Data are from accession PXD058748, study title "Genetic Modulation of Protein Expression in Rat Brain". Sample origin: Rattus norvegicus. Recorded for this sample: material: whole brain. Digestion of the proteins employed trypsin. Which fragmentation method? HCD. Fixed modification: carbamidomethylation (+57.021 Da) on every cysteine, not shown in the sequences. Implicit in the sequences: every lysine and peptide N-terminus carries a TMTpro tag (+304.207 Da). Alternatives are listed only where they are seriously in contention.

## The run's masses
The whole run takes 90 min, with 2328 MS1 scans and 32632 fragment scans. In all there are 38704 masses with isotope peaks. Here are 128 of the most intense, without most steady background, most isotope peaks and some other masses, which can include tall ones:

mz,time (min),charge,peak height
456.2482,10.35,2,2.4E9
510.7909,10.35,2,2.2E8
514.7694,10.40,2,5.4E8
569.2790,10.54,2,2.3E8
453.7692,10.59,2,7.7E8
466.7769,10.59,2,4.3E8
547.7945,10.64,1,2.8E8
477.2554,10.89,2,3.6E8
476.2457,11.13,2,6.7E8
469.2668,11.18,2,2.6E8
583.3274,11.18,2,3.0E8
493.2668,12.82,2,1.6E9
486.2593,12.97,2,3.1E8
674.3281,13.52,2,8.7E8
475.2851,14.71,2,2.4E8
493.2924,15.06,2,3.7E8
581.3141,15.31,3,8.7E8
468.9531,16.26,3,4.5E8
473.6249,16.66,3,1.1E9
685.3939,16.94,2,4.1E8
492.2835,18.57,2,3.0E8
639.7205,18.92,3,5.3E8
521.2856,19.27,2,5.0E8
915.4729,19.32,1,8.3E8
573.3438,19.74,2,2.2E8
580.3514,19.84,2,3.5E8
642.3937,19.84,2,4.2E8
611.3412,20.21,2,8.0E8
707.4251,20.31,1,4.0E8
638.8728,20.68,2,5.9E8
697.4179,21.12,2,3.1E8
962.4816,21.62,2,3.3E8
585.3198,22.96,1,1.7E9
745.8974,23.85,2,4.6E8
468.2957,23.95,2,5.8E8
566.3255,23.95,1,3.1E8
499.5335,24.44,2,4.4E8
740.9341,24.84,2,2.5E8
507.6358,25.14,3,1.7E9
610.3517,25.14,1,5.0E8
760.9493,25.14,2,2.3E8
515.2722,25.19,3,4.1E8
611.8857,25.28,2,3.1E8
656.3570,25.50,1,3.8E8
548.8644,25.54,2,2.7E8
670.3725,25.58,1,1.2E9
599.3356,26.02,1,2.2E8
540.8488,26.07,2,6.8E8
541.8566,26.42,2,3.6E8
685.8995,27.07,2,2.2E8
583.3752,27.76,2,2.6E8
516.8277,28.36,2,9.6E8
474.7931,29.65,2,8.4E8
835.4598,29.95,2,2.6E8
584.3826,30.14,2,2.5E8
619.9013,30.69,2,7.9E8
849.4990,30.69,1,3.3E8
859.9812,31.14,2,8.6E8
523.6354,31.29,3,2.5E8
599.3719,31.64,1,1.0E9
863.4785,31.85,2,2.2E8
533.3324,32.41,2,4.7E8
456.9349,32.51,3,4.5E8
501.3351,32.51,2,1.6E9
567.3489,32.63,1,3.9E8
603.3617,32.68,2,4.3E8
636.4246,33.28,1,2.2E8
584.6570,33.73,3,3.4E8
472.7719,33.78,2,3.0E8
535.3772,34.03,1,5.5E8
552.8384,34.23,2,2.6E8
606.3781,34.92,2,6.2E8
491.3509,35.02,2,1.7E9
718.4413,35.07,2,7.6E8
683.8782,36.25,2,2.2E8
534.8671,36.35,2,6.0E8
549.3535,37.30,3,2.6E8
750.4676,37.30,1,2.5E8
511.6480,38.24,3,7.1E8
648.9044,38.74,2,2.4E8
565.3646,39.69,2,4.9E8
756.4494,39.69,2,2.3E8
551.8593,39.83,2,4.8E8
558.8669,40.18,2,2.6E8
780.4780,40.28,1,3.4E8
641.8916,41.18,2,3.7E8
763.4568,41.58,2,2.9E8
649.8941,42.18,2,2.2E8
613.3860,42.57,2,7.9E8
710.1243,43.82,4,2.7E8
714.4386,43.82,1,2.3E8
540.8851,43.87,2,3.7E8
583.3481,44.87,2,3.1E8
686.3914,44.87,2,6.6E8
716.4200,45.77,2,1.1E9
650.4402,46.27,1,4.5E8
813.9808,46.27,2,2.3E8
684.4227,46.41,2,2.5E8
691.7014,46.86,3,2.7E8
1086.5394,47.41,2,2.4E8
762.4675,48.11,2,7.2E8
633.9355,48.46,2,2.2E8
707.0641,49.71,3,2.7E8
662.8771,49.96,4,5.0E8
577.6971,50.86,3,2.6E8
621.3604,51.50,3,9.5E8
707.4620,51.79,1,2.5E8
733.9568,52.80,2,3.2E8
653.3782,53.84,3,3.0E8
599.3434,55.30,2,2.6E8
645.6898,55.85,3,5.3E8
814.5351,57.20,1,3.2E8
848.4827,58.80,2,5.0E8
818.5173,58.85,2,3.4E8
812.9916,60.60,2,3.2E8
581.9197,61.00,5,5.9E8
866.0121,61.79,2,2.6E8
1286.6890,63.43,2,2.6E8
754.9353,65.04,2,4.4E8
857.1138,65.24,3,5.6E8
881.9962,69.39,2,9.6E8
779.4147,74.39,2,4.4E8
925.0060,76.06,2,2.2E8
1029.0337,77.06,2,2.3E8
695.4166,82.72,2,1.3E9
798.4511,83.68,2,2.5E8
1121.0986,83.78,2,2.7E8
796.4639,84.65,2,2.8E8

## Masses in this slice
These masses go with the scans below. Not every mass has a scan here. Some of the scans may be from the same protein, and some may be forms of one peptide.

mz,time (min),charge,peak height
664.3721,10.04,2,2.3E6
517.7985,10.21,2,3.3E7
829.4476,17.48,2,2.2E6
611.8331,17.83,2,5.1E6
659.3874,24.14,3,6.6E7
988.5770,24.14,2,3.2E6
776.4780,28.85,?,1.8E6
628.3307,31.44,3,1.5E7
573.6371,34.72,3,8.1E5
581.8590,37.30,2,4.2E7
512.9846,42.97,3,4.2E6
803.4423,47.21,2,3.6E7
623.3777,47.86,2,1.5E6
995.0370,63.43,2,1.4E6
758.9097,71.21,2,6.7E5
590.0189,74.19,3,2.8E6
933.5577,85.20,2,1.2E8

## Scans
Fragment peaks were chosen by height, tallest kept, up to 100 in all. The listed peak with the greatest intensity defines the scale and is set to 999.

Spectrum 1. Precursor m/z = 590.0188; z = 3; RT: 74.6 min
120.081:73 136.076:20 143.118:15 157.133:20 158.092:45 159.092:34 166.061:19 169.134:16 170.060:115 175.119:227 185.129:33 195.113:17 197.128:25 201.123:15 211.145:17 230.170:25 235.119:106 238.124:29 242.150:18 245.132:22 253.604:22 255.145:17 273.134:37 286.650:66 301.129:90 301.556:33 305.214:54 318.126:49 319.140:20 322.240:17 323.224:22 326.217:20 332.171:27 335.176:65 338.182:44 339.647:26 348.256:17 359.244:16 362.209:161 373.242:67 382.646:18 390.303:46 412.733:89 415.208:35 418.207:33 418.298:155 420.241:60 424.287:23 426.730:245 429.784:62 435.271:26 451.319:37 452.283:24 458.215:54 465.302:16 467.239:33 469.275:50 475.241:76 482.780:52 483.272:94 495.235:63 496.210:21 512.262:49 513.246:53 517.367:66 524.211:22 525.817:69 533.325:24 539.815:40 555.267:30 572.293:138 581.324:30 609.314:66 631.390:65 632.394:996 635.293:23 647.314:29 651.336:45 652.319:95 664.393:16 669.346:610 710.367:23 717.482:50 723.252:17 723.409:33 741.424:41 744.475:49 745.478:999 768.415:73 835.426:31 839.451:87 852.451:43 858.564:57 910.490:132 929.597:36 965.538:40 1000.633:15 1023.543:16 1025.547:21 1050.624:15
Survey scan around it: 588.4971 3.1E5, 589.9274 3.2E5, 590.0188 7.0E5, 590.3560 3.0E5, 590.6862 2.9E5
Match: LVDIIAAVPPHYR, probability 99%
Protein: Elongator complex protein 3 (Elp3, D4ACM1)
Assigned peaks: y1 = 175.119, y2 = 338.182, y3 = 475.241, y3²⁺ = 238.124, y4 = 572.293, y4²⁺ = 286.650, y5 = 669.346, y5²⁺ = 335.176, y6 = 768.415, y7 = 839.451, y8 = 910.490, b1 = 418.298, b2 = 517.367, b3 = 632.394, b4 = 745.478, b5 = 858.564, b6 = 929.597, b7 = 1000.633, y1-NH3 = 158.092, y3-NH3 = 458.215, y4-NH3 = 555.267, y5-NH3 = 652.319, a1 = 390.303, a4 = 717.482, internal IA-CO = 157.133, internal VP-CO = 169.134, internal IA = 185.129, internal PP = 195.113, internal VP = 197.128, internal PH = 235.119, internal AAV = 242.150, internal HY-CO = 273.134, internal HY = 301.129, internal PPH = 332.171, internal PPHY = 495.235, immonium Y = 136.076, tag ion = 305.214

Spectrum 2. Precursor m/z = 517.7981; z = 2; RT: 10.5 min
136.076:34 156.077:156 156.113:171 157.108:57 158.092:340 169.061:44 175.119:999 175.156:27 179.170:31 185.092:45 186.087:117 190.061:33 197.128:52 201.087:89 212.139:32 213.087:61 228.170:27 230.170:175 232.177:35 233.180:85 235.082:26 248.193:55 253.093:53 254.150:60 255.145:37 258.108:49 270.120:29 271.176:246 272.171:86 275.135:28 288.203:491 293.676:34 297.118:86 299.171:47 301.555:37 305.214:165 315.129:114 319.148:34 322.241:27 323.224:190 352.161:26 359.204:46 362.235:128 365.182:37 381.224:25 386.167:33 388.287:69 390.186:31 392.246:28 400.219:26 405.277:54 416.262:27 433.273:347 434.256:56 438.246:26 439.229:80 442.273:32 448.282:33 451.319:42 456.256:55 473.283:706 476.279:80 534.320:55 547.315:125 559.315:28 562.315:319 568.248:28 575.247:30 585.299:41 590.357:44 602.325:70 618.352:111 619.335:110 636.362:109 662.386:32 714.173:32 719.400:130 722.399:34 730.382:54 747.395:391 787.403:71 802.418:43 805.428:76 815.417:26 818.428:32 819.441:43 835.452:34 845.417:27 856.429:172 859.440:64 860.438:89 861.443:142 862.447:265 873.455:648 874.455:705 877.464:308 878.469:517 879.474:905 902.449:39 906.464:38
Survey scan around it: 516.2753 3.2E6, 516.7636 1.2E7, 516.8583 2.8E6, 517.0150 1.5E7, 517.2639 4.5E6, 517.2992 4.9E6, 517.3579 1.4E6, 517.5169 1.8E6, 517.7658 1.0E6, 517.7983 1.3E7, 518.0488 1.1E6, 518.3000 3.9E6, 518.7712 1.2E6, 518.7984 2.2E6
Match: GAEGQLR, probability 85%; GAEGQIR, probability 10%
The sequence fits with Ile and with Leu.
Protein: Receptor-type tyrosine-protein phosphatase N2 (Ptprn2, Q63475)
Assigned peaks, taking the likeliest candidate: y1 = 175.119, y2 = 288.203, y3 = 416.262, y4 = 473.283, y5 = 602.325, b1 = 362.235, b2 = 433.273, b3 = 562.315, b4 = 619.335, b5 = 747.395, y1-H2O = 157.108, y1-NH3 = 158.092, y2-NH3 = 271.176, y4-NH3 = 456.256, y5-NH3 = 585.299, a2 = 405.277, a3 = 534.320, a5 = 719.400, internal AEG = 258.108, internal EGQ-H2O = 297.118, internal GQL = 299.171, internal EGQ = 315.129, internal AEGQ = 386.167, tag ion = 305.214

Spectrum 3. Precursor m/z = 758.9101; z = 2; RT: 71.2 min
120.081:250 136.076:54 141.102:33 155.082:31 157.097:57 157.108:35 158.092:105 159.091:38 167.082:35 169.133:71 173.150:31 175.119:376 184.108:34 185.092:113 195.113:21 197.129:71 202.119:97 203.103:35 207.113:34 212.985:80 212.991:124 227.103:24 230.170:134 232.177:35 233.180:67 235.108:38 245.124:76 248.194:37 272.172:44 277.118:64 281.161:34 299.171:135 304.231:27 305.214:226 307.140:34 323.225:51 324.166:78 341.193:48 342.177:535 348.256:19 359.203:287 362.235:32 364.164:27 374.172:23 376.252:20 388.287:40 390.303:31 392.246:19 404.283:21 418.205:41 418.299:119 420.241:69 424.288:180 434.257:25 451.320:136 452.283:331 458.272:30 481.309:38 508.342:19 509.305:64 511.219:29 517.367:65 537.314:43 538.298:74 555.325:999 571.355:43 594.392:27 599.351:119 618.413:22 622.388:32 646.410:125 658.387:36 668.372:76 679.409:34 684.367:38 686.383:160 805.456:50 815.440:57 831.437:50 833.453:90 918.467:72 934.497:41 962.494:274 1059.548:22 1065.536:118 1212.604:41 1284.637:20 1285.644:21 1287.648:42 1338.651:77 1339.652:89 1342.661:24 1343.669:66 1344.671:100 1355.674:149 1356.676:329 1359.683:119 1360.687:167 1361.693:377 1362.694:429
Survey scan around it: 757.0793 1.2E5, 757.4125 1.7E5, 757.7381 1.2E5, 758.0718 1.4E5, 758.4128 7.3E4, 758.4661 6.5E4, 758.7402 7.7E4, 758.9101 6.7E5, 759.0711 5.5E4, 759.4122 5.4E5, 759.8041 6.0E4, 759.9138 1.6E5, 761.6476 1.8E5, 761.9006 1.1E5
Match: FFSFEPVPSR, probability 99%
Protein: Glycerophosphodiester phosphodiesterase 1 (Gde1, Q9JL55)
Assigned peaks: y1 = 175.119, y3 = 359.203, y4 = 458.272, y5 = 555.325, y6 = 684.367, y7 = 831.437, y8 = 918.467, y9 = 1065.536, b1 = 452.283, b2 = 599.351, b3 = 686.383, b4 = 833.453, b5 = 962.494, b6 = 1059.548, y1-H2O = 157.108, y1-NH3 = 158.092, y2-NH3 = 245.124, y3-H2O = 341.193, y3-NH3 = 342.177, y5-H2O = 537.314, y5-NH3 = 538.298, b3-H2O = 668.372, b4-H2O = 815.440, a1 = 424.288, a2 = 571.355, a3 = 658.387, a4 = 805.456, a5 = 934.497, internal PS-CO = 157.097, internal PS-H2O = 167.082, internal PV-CO = 169.133, internal PS = 185.092, internal PV = 197.129, internal FS-CO = 207.113, internal EP = 227.103, internal FS = 235.108, internal FE = 277.118, internal FEP = 374.172, internal FSFE = 511.219, immonium F = 120.081, tag ion = 305.214

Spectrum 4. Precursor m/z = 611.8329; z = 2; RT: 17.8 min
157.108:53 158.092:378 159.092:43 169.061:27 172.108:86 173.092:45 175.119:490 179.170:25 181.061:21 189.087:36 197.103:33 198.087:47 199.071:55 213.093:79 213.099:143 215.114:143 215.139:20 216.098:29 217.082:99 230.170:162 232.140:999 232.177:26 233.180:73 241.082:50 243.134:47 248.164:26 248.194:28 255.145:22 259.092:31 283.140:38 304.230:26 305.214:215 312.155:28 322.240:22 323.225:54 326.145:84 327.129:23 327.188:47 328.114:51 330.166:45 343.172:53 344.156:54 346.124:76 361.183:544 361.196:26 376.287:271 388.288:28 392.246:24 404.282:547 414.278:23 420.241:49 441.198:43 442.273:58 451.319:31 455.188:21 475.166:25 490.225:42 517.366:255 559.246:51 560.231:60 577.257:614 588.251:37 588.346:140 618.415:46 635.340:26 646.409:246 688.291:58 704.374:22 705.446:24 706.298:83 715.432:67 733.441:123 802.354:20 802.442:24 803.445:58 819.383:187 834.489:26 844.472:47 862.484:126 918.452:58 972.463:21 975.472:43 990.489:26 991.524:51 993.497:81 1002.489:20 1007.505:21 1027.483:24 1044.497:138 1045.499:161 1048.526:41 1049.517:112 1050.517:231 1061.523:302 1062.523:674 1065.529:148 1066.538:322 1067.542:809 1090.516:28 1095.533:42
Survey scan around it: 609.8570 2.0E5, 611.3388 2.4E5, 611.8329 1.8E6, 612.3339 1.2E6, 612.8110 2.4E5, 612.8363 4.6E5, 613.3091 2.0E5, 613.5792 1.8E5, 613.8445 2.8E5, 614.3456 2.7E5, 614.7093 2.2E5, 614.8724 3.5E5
Match: VLESEEGR, probability 99%
Protein: Sphingomyelin phosphodiesterase 3 (Smpd3, O35049)
Assigned peaks: y1 = 175.119, y2 = 232.140, y3 = 361.183, y4 = 490.225, y5 = 577.257, y6 = 706.298, y7 = 819.383, b1 = 404.282, b2 = 517.366, b3 = 646.409, b4 = 733.441, b5 = 862.484, b6 = 991.524, y1-H2O = 157.108, y1-NH3 = 158.092, y2-NH3 = 215.114, y3-H2O = 343.172, y3-NH3 = 344.156, y5-H2O = 559.246, y5-NH3 = 560.231, y6-H2O = 688.291, y7-NH3 = 802.354, b4-H2O = 715.432, b5-H2O = 844.472, a1 = 376.287, a3 = 618.415, a4 = 705.446, a5 = 834.489, internal ES-CO = 189.087, internal ES-H2O = 199.071, internal LE-CO = 215.139, internal ES = 217.082, internal EE-H2O = 241.082, internal LE = 243.134, internal EE = 259.092, internal LES-H2O = 312.155, internal ESE-H2O = 328.114, internal LES = 330.166, internal ESE = 346.124, internal ESEE = 475.166, tag ion = 305.214

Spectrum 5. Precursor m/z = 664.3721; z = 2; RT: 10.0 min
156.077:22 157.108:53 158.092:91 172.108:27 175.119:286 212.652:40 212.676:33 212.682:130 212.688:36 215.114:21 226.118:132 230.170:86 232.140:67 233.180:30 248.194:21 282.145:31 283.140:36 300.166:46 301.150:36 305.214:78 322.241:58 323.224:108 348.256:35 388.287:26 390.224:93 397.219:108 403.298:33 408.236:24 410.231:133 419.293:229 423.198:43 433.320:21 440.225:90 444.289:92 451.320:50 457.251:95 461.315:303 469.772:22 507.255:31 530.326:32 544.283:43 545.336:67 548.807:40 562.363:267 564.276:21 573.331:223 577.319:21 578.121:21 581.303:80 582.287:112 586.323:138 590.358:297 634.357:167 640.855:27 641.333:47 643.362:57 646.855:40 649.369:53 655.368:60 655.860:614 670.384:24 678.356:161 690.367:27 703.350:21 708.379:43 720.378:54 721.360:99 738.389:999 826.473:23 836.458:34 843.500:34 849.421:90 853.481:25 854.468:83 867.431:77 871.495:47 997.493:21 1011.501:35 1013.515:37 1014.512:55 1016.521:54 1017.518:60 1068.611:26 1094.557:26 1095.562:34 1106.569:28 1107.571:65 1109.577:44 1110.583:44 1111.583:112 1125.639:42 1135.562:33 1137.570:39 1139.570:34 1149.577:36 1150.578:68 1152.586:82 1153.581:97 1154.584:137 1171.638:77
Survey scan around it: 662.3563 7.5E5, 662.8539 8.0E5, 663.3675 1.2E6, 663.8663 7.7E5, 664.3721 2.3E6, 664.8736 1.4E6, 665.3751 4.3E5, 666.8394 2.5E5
Match: REPPSPQGR, probability 99%
Protein: MAP kinase-activating death domain protein (Madd, O08873)
Assigned peaks: y1 = 175.119, y2 = 232.140, y4 = 457.251, y5 = 544.283, y6 = 641.333, y7 = 738.389, y8 = 867.431, b1 = 461.315, b2 = 590.358, b5 = 871.495, b7²⁺ = 548.807, b8²⁺ = 577.319, y1-H2O = 157.108, y1-NH3 = 158.092, y2-NH3 = 215.114, y4-NH3 = 440.225, y7-H2O = 720.378, y7-NH3 = 721.360, y8-H2O = 849.421, b2-NH3 = 573.331, b3-NH3 = 670.384, b5-H2O = 853.481, b5-NH3 = 854.468, a1 = 433.320, a2 = 562.363, a5 = 843.500, parent-H2O²⁺ = 655.368, parent-NH3²⁺ = 655.860, internal PQ = 226.118, internal PPS = 282.145, internal PQG = 283.140, internal PPSPQ = 507.255, internal PPSPQG = 564.276, tag ion = 305.214

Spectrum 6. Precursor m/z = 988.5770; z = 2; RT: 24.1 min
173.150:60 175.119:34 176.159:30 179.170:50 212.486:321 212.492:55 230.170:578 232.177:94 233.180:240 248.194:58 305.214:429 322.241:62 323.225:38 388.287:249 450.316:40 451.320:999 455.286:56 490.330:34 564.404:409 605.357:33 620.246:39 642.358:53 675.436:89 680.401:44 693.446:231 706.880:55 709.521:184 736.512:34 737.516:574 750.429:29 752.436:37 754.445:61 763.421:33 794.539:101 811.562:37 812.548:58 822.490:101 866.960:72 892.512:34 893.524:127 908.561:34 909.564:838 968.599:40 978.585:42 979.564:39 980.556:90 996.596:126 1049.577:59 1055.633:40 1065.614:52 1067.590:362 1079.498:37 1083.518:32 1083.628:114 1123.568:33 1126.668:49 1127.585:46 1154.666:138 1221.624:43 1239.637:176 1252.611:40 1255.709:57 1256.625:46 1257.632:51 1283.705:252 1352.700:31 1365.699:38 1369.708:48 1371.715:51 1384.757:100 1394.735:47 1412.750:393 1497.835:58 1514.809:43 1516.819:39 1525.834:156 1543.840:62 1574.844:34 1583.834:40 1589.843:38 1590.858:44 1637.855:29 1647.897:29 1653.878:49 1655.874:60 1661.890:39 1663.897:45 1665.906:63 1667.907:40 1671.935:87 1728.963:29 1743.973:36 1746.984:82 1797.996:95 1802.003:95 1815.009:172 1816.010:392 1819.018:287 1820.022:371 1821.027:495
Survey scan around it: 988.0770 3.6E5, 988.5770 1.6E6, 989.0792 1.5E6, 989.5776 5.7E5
Match: KGDSSAEELK, probability 99%
Protein: Large ribosomal subunit protein eL13 (Rpl13, P41123)
Assigned peaks: y1 = 451.320, y2 = 564.404, y3 = 693.446, y4 = 822.490, y5 = 893.524, y6 = 980.556, y7 = 1067.590, y9 = 1239.637, b1 = 737.516, b2 = 794.539, b3 = 909.564, b4 = 996.596, b5 = 1083.628, b6 = 1154.666, b7 = 1283.705, b7²⁺ = 642.358, b8 = 1412.750, b8²⁺ = 706.880, b9 = 1525.834, b9²⁺ = 763.421, y3-H2O = 675.436, y7-H2O = 1049.577, y9-H2O = 1221.624, b4-H2O = 978.585, b5-H2O = 1065.614, b8-H2O = 1394.735, a1 = 709.521, a4 = 968.599, a5 = 1055.633, a6 = 1126.668, a7 = 1255.709, a8 = 1384.757, a9 = 1497.835, parent-H2O²⁺ = 979.564, tag ion = 305.214

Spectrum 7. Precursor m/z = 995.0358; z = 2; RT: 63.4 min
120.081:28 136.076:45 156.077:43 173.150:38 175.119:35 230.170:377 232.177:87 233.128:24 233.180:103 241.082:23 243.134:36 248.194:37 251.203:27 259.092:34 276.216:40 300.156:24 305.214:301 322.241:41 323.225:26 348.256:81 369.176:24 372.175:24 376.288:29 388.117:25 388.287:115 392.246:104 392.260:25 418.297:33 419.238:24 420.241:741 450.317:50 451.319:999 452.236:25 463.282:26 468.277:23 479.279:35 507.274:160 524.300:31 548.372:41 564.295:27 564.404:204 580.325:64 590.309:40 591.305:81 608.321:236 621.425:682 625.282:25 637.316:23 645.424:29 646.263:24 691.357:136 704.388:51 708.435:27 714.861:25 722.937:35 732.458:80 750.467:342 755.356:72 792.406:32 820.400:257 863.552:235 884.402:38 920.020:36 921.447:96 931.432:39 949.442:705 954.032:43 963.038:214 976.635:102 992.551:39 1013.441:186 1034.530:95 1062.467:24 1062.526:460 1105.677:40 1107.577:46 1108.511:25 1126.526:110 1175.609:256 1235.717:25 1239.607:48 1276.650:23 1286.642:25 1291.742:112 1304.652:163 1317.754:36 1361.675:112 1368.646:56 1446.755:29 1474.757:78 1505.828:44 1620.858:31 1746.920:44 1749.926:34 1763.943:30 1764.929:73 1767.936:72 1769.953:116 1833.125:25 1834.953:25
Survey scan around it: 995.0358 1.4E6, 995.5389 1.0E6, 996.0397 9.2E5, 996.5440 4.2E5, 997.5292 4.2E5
Match: DSTM(ox)EEILEGLK, probability 99%
Protein: Serine protease inhibitor A3L (Serpina3l, P05544)
Assigned peaks: y1 = 451.319, y2 = 564.404, y3 = 621.425, y4 = 750.467, y5 = 863.552, y6 = 976.635, y7 = 1105.677, b1 = 420.241, b2 = 507.274, b3 = 608.321, b4 = 755.356, b5 = 884.402, b6 = 1013.441, b7 = 1126.526, b8 = 1239.607, b9 = 1368.646, y4-H2O = 732.458, y9-CH4SO = 1317.754, y11-CH4SO = 1505.828, b3-H2O = 590.309, b4-CH4SO = 691.357, b5-CH4SO = 820.400, b6-CH4SO = 949.442, b7-CH4SO = 1062.526, b7-H2O = 1108.511, b8-CH4SO = 1175.609, b9-CH4SO = 1304.652, b10-CH4SO = 1361.675, b11-CH4SO = 1474.757, a1 = 392.246, a2 = 479.279, a3 = 580.325, parent-CH4SO²⁺ = 963.038, internal EE-H2O = 241.082, internal EI = 243.134, internal EE = 259.092, internal LEG = 300.156, internal EEI = 372.175, tag ion = 305.214

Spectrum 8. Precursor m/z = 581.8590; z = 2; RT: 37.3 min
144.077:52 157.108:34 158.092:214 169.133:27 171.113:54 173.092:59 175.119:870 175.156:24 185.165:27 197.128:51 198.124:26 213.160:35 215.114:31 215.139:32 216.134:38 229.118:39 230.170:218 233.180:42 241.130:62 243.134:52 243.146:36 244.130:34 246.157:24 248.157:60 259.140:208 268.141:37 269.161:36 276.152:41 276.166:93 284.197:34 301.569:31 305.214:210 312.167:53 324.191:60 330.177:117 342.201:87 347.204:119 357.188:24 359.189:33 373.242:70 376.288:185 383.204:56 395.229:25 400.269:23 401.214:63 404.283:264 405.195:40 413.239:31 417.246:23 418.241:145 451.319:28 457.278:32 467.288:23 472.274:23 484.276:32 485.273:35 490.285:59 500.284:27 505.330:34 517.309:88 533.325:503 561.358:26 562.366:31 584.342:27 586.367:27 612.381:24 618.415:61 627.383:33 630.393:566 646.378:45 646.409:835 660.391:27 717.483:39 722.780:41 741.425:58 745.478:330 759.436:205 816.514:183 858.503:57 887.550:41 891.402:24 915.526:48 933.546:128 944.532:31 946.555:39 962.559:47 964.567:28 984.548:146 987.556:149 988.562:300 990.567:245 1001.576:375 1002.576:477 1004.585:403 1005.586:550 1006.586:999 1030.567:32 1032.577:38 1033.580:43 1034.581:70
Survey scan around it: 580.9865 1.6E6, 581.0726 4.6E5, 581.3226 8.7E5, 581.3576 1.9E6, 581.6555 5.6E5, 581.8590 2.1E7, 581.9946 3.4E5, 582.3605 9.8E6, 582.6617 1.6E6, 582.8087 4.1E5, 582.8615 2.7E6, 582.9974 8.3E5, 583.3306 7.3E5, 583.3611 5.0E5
Match: VELVAATR, probability 99%
Protein: Protein tweety homolog 1 (Ttyh1, P0C5X8)
Assigned peaks: y1 = 175.119, y2 = 276.166, y3 = 347.204, y4 = 418.241, y5 = 517.309, y6 = 630.393, y7 = 759.436, b1 = 404.283, b2 = 533.325, b3 = 646.409, b4 = 745.478, b5 = 816.514, b6 = 887.550, y1-H2O = 157.108, y1-NH3 = 158.092, y2-NH3 = 259.140, y3-NH3 = 330.177, y4-NH3 = 401.214, y5-NH3 = 500.284, y6-H2O = 612.381, y7-H2O = 741.425, a1 = 376.288, a2 = 505.330, a3 = 618.415, a4 = 717.483, internal VA = 171.113, internal AT = 173.092, internal LV-CO = 185.165, internal LV = 213.160, internal EL-CO = 215.139, internal EL = 243.134, internal AAT = 244.130, internal LVA = 284.197, internal ELV-H2O = 324.191, internal ELV = 342.201, internal ELVA = 413.239, tag ion = 305.214

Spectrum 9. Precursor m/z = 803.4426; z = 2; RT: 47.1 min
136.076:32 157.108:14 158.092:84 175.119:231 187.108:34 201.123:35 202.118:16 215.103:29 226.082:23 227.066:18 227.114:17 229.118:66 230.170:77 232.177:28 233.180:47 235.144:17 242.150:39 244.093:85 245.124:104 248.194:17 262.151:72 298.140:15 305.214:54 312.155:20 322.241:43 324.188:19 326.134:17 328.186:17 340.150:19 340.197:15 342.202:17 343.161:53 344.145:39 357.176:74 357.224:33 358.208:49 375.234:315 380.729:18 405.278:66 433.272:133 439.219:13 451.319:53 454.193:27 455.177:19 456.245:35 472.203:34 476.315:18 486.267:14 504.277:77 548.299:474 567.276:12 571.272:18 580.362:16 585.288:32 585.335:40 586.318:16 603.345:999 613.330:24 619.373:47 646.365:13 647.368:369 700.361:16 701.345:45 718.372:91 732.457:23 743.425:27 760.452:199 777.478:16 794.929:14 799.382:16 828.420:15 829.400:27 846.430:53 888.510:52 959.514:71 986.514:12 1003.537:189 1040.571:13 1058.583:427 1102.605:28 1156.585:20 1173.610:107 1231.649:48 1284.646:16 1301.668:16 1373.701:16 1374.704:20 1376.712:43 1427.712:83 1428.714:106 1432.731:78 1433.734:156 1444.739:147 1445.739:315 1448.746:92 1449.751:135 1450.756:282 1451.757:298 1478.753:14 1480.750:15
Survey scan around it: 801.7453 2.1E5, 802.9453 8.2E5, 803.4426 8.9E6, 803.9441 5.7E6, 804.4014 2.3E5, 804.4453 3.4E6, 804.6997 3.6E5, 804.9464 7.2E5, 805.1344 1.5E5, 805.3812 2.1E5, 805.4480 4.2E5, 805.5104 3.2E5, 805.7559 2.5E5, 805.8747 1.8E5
Match: QDVIQDVEISR, probability 99%
Protein: MAP kinase-activating death domain protein (Madd, O08873)
Assigned peaks: y1 = 175.119, y2 = 262.151, y3 = 375.234, y4 = 504.277, y5 = 603.345, y6 = 718.372, y7 = 846.430, y8 = 959.514, y9 = 1058.583, y10 = 1173.610, b1 = 433.272, b2 = 548.299, b3 = 647.368, b4 = 760.452, b5 = 888.510, b6 = 1003.537, b7 = 1102.605, b8 = 1231.649, y1-H2O = 157.108, y1-NH3 = 158.092, y2-NH3 = 245.124, y3-H2O = 357.224, y3-NH3 = 358.208, y4-H2O = 486.267, y5-H2O = 585.335, y5-NH3 = 586.318, y6-H2O = 700.361, y6-NH3 = 701.345, y7-H2O = 828.420, y7-NH3 = 829.400, y9-H2O = 1040.571, y10-NH3 = 1156.585, b4-NH3 = 743.425, b6-NH3 = 986.514, a1 = 405.278, a3 = 619.373, a4 = 732.457, parent-NH3²⁺ = 794.929, internal DV-CO = 187.108, internal IS = 201.123, internal DV = 215.103, internal VE = 229.118, internal IQ = 242.150, internal QD = 244.093, internal DVE-H2O = 326.134, internal DVI = 328.186, internal VEI = 342.202, internal QDV = 343.161, internal DVE = 344.145, internal IQD = 357.176, internal DVIQ = 456.245, internal QDVE = 472.203, tag ion = 305.214

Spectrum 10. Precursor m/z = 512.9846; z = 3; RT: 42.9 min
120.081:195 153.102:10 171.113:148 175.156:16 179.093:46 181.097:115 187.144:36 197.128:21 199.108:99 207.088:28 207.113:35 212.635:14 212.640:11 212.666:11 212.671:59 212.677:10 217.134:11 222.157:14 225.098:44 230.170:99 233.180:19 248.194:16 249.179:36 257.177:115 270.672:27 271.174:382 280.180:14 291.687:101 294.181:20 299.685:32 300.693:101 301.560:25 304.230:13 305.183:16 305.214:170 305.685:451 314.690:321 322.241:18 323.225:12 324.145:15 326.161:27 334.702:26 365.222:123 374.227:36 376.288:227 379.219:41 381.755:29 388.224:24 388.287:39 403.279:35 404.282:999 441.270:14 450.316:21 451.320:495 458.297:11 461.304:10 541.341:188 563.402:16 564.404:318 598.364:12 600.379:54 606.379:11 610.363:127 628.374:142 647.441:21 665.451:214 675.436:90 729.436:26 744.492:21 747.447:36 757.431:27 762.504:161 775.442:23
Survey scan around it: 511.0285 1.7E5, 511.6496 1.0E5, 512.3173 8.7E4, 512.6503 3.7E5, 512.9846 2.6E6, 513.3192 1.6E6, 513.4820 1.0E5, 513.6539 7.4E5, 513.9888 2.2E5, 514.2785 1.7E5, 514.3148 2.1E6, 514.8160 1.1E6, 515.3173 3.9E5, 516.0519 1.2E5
Match: VHSFPTLK, probability 99%
Protein: Protein disulfide-isomerase (P4hb, P04785)
Assigned peaks: y1 = 451.320, y2 = 564.404, y3 = 665.451, y4 = 762.504, y4²⁺ = 381.755, b1 = 404.282, b2 = 541.341, b2²⁺ = 271.174, b3 = 628.374, b3²⁺ = 314.690, b4 = 775.442, b4²⁺ = 388.224, y3-H2O = 647.441, y4-H2O = 744.492, b3-H2O = 610.363, b3-H2O²⁺ = 305.685, b4-H2O = 757.431, b4-H2O²⁺ = 379.219, a1 = 376.288, a3 = 600.379, a4 = 747.447, internal PT-CO = 171.113, internal PT-H2O = 181.097, internal PT = 199.108, internal HS-H2O = 207.088, internal HS = 225.098, immonium F = 120.081, tag ion = 305.214

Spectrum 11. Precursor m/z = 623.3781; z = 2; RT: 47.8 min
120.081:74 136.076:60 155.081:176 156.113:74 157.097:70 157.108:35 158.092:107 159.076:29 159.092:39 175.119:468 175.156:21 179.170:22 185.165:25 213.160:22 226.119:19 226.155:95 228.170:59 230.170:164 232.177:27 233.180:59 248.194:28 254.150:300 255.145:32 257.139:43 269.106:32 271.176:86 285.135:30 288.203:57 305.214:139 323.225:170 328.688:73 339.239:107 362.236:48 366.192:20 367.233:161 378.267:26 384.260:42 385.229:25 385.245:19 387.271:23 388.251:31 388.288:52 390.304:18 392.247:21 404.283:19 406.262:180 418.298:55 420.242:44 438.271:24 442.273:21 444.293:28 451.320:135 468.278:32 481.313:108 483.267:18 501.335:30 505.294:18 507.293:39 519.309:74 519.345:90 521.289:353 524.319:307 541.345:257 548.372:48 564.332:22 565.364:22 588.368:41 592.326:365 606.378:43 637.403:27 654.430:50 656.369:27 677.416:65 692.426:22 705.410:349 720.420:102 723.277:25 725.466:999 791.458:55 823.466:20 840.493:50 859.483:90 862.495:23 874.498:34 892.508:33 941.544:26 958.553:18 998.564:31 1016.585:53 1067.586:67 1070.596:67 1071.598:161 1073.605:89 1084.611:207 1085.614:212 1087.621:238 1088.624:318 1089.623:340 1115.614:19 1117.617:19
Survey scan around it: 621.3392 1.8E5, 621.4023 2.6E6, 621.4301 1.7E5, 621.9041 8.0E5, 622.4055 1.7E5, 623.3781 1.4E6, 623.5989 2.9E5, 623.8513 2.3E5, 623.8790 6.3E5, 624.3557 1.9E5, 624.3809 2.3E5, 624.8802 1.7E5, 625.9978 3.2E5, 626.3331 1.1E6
Match: TDALPGVLR, probability 99%
Protein: leucine--tRNA ligase (Lars2, A0A8I5ZU78)
Assigned peaks: y1 = 175.119, y2 = 288.203, y3 = 387.271, y4 = 444.293, y5 = 541.345, y5²⁺ = 271.176, y6 = 654.430, y7 = 725.466, y8 = 840.493, b1 = 406.262, b2 = 521.289, b3 = 592.326, b4 = 705.410, b6 = 859.483, b7 = 958.553, y1-H2O = 157.108, y1-NH3 = 158.092, y5-NH3 = 524.319, y6-NH3 = 637.403, y8-NH3 = 823.466, a1 = 378.267, a3 = 564.332, a4 = 677.416, internal PG = 155.081, internal GV = 157.097, internal VL-CO = 185.165, internal VL = 213.160, internal PGV = 254.150, internal LPGV = 367.233, tag ion = 305.214

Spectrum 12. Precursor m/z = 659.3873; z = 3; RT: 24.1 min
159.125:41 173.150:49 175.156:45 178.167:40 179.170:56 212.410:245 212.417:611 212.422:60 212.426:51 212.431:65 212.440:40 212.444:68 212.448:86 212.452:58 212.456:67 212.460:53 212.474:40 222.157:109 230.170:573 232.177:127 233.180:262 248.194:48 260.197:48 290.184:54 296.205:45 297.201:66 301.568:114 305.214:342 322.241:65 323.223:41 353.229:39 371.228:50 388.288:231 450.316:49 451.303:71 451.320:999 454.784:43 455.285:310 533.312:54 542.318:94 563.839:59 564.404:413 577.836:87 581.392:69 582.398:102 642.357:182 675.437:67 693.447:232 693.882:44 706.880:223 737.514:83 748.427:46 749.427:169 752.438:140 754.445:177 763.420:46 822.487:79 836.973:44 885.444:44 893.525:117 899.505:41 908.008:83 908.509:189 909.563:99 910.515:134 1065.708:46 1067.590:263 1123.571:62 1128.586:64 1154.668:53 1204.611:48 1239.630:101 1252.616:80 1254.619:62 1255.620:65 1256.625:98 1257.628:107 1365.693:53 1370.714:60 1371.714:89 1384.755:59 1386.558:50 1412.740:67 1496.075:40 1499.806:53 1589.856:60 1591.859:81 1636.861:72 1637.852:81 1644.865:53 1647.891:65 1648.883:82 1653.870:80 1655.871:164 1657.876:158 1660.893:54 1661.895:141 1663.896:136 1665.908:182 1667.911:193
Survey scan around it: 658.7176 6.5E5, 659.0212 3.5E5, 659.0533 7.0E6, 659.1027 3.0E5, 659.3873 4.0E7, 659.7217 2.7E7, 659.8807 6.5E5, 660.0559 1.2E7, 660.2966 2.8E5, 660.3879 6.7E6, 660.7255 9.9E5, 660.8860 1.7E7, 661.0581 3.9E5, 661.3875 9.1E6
The same neutral mass as scan 6, at another charge and at about the same time. Recurring here: scan 6's b9²⁺, y1, y2, y3, y4, y5, y7 and y9.
Match: KGDSSAEELK, probability 99%
Protein: Large ribosomal subunit protein eL13 (Rpl13, P41123)
Assigned peaks: y1 = 451.320, y2 = 564.404, y3 = 693.447, y4 = 822.487, y5 = 893.525, y7 = 1067.590, y9 = 1239.630, b1 = 737.514, b3 = 909.563, b3²⁺ = 455.285, b5²⁺ = 542.318, b6 = 1154.668, b6²⁺ = 577.836, b7²⁺ = 642.357, b8 = 1412.740, b8²⁺ = 706.880, b9²⁺ = 763.420, y3-H2O = 675.437, b5-H2O²⁺ = 533.312, a8 = 1384.755, tag ion = 305.214

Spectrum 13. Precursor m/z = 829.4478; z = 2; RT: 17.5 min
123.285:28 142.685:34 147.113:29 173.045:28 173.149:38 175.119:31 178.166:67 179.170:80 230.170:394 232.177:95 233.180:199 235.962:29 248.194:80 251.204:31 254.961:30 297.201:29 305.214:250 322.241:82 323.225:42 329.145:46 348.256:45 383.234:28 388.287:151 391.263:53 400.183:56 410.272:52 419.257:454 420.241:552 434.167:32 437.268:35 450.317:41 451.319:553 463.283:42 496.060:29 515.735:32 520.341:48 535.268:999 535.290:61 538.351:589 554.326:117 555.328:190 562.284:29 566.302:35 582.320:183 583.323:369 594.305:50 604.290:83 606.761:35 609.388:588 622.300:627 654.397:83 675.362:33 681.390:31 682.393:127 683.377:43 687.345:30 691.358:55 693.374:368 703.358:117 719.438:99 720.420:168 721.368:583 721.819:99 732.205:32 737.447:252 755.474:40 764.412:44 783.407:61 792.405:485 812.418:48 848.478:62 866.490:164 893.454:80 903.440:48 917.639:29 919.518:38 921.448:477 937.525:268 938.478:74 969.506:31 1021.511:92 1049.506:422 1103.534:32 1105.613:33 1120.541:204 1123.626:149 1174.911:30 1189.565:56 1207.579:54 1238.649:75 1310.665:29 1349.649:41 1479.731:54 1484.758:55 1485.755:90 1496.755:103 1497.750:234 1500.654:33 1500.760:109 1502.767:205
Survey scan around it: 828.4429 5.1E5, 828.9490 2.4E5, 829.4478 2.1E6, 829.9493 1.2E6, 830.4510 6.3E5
Match: DDSVAEQASK, probability 99%
Protein: NAC alpha domain containing (Nacad, A0ABK0L8A8)
Assigned peaks: y1 = 451.319, y2 = 538.351, y3 = 609.388, y4 = 737.447, y5 = 866.490, y6 = 937.525, y8 = 1123.626, y9 = 1238.649, b1 = 420.241, b2 = 535.268, b3 = 622.300, b4 = 721.368, b5 = 792.405, b6 = 921.448, b7 = 1049.506, b8 = 1120.541, b9 = 1207.579, y2-H2O = 520.341, y4-H2O = 719.438, y4-NH3 = 720.420, y5-H2O = 848.478, y6-H2O = 919.518, y8-H2O = 1105.613, b3-H2O = 604.290, b4-H2O = 703.358, b6-H2O = 903.440, b9-H2O = 1189.565, a3 = 594.305, a4 = 693.374, a5 = 764.412, a6 = 893.454, a7 = 1021.511, internal AEQ = 329.145, internal AEQA = 400.183, tag ion = 305.214

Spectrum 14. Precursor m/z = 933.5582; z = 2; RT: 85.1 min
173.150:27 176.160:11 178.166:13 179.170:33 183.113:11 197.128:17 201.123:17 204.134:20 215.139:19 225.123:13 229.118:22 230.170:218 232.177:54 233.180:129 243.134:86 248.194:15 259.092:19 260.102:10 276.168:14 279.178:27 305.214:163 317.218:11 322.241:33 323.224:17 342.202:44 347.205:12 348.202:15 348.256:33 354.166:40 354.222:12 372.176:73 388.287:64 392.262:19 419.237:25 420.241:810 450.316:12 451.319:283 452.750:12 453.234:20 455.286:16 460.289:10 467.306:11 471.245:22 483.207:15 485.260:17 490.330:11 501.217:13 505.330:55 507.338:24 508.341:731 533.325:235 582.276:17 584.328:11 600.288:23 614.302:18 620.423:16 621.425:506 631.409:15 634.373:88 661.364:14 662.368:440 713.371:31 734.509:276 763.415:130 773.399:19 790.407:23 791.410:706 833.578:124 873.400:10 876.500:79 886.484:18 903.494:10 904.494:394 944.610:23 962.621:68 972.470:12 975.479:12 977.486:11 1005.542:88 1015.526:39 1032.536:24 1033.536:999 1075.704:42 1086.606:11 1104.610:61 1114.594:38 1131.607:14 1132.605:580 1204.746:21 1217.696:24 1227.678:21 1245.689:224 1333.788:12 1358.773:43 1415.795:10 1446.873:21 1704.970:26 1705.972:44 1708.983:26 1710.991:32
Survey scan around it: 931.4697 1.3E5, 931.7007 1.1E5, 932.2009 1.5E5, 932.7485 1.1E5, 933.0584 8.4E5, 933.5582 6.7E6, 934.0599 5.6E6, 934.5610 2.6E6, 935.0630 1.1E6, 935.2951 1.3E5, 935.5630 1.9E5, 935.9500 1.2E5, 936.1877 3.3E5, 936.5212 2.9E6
Match: DLEELEVILGK, probability 99%
Protein: Regulator of microtubule dynamics protein 3 (Rmdn3, Q66H15)
Assigned peaks: y1 = 451.319, y2 = 508.341, y3 = 621.425, y4 = 734.509, y5 = 833.578, y6 = 962.621, y7 = 1075.704, y8 = 1204.746, y9 = 1333.788, y10 = 1446.873, b1 = 420.241, b2 = 533.325, b3 = 662.368, b4 = 791.410, b5 = 904.494, b6 = 1033.536, b7 = 1132.605, b8 = 1245.689, b9 = 1358.773, b10 = 1415.795, y2-H2O = 490.330, y6-H2O = 944.610, b4-H2O = 773.399, b5-H2O = 886.484, b6-H2O = 1015.526, b7-H2O = 1114.594, b8-H2O = 1227.678, a2 = 505.330, a3 = 634.373, a4 = 763.415, a5 = 876.500, a6 = 1005.542, a7 = 1104.610, a8 = 1217.696, internal EV-CO = 201.123, internal LE-CO = 215.139, internal LE-H2O = 225.123, internal EV = 229.118, internal LE = 243.134, internal EE = 259.092, internal LEV = 342.202, internal LEE-H2O = 354.166, internal LEE = 372.176, internal LEVI = 455.286, internal ELEV = 471.245, internal LEEL = 485.260, internal EELE = 501.217, tag ion = 305.214

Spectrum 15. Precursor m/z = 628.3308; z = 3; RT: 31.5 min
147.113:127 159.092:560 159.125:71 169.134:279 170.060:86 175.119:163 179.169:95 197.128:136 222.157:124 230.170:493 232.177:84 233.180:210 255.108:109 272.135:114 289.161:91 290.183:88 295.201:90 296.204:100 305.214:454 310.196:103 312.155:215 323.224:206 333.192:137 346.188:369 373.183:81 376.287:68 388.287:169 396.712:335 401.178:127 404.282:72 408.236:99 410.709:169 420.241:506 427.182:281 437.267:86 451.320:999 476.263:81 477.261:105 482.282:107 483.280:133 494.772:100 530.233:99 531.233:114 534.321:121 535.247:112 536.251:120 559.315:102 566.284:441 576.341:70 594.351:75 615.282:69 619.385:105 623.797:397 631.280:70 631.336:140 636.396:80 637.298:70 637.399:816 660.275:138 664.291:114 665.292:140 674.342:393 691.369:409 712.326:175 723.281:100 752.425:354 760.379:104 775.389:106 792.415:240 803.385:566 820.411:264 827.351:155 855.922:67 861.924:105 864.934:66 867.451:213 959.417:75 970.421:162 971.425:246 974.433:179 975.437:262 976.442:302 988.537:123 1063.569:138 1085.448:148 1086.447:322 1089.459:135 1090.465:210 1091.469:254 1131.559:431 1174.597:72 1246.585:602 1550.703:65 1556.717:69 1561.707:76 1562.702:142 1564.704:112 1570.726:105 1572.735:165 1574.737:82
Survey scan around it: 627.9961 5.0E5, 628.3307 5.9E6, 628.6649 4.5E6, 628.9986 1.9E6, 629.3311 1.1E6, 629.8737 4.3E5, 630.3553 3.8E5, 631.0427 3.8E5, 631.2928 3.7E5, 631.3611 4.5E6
Match: DRDEPVDDWK, probability 99%
Protein: F-box only protein 6 (Fbxo6, Q923V4)
Assigned peaks: y1 = 451.320, y2 = 637.399, y3 = 752.425, y4 = 867.451, y6 = 1063.569, b1 = 420.241, b2 = 576.341, b3 = 691.369, b3²⁺ = 346.188, b4 = 820.411, b4²⁺ = 410.709, b7 = 1131.559, b7²⁺ = 566.284, b8 = 1246.585, b8²⁺ = 623.797, y2-H2O = 619.385, y7-H2O = 1174.597, b2-NH3 = 559.315, b3-NH3 = 674.342, b4-NH3 = 803.385, b8-NH3²⁺ = 615.282, a4 = 792.415, internal PV-CO = 169.134, internal PV = 197.128, internal RD = 272.135, internal PVD = 312.155, internal RDE = 401.178, internal PVDD = 427.182, immonium W = 159.092, tag ion = 305.214

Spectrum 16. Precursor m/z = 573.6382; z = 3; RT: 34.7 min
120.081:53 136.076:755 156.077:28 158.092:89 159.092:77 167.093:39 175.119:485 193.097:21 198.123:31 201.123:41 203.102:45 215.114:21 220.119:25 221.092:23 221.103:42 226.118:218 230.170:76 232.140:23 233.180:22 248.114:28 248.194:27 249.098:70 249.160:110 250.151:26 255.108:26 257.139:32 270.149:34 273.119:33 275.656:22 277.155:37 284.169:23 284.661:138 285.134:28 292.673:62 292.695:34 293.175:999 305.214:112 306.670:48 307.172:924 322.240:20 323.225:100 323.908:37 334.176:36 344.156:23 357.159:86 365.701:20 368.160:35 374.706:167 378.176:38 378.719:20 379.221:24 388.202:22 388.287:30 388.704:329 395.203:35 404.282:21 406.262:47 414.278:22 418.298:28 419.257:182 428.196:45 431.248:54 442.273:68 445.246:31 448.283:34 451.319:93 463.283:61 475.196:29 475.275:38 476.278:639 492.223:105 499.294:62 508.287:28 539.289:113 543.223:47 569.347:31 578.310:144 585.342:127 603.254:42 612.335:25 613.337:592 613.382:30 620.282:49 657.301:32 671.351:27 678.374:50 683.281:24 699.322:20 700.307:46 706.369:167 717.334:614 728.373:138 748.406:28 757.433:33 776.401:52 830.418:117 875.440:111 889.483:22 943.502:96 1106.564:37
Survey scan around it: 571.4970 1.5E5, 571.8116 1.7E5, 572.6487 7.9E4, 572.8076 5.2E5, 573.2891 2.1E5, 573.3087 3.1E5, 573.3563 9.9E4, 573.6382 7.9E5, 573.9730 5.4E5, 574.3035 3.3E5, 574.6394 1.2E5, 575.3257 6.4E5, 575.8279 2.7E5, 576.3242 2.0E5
Match: NGHYIIPQMADR, probability 99%
Protein: ARF GTPase-activating protein GIT1 (Git1, Q9Z272)
Assigned peaks: y1 = 175.119, y4 = 492.223, y5 = 620.282, y6 = 717.334, y7 = 830.418, y8 = 943.502, y9 = 1106.564, b1 = 419.257, b2 = 476.278, b3 = 613.337, b3²⁺ = 307.172, b4 = 776.401, b4²⁺ = 388.704, b5 = 889.483, b5²⁺ = 445.246, y1-NH3 = 158.092, y2-NH3 = 273.119, y3-NH3 = 344.156, y4-NH3 = 475.196, y5-NH3 = 603.254, y6-H2O = 699.322, y6-NH3 = 700.307, b9-NH3²⁺ = 671.351, a2 = 448.283, a3 = 585.342, a4 = 748.406, internal PQ-CO = 198.123, internal PQ = 226.118, internal YI-CO = 249.160, internal YI = 277.155, internal PQM = 357.159, internal PQMA = 428.196, internal PQMAD = 543.223, immonium Y = 136.076, tag ion = 305.214

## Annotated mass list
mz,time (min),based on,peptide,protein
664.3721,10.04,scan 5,REPPSPQGR,Madd
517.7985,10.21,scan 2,GAEGQLR,Ptprn2
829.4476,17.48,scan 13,DDSVAEQASK,Nacad
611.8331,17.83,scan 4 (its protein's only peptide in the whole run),VLESEEGR,Smpd3 (rests on one peptide)
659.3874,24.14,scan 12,KGDSSAEELK,Rpl13
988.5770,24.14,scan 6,KGDSSAEELK,Rpl13
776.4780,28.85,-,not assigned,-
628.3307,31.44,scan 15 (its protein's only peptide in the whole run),DRDEPVDDWK,Fbxo6 (rests on one peptide)
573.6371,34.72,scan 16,NGHYIIPQMADR,Git1
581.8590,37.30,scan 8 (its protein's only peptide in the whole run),VELVAATR,Ttyh1 (rests on one peptide)
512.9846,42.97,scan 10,VHSFPTLK,P4hb
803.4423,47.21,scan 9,QDVIQDVEISR,Madd
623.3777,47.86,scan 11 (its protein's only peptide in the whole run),TDALPGVLR,Lars2 (rests on one peptide)
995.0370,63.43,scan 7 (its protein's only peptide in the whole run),DSTM(ox)EEILEGLK,Serpina3l (rests on one peptide)
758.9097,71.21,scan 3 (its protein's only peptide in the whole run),FFSFEPVPSR,Gde1 (rests on one peptide)
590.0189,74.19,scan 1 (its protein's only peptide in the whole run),LVDIIAAVPPHYR,Elp3 (rests on one peptide)
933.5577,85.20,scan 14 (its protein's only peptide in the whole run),DLEELEVILGK,Rmdn3 (rests on one peptide)

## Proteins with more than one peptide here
- Scans 5 and 9: 2 peptides of MAP kinase-activating death domain protein (Madd, O08873). These scans cover residues 905-913 and 974-984 of its 1602 residues.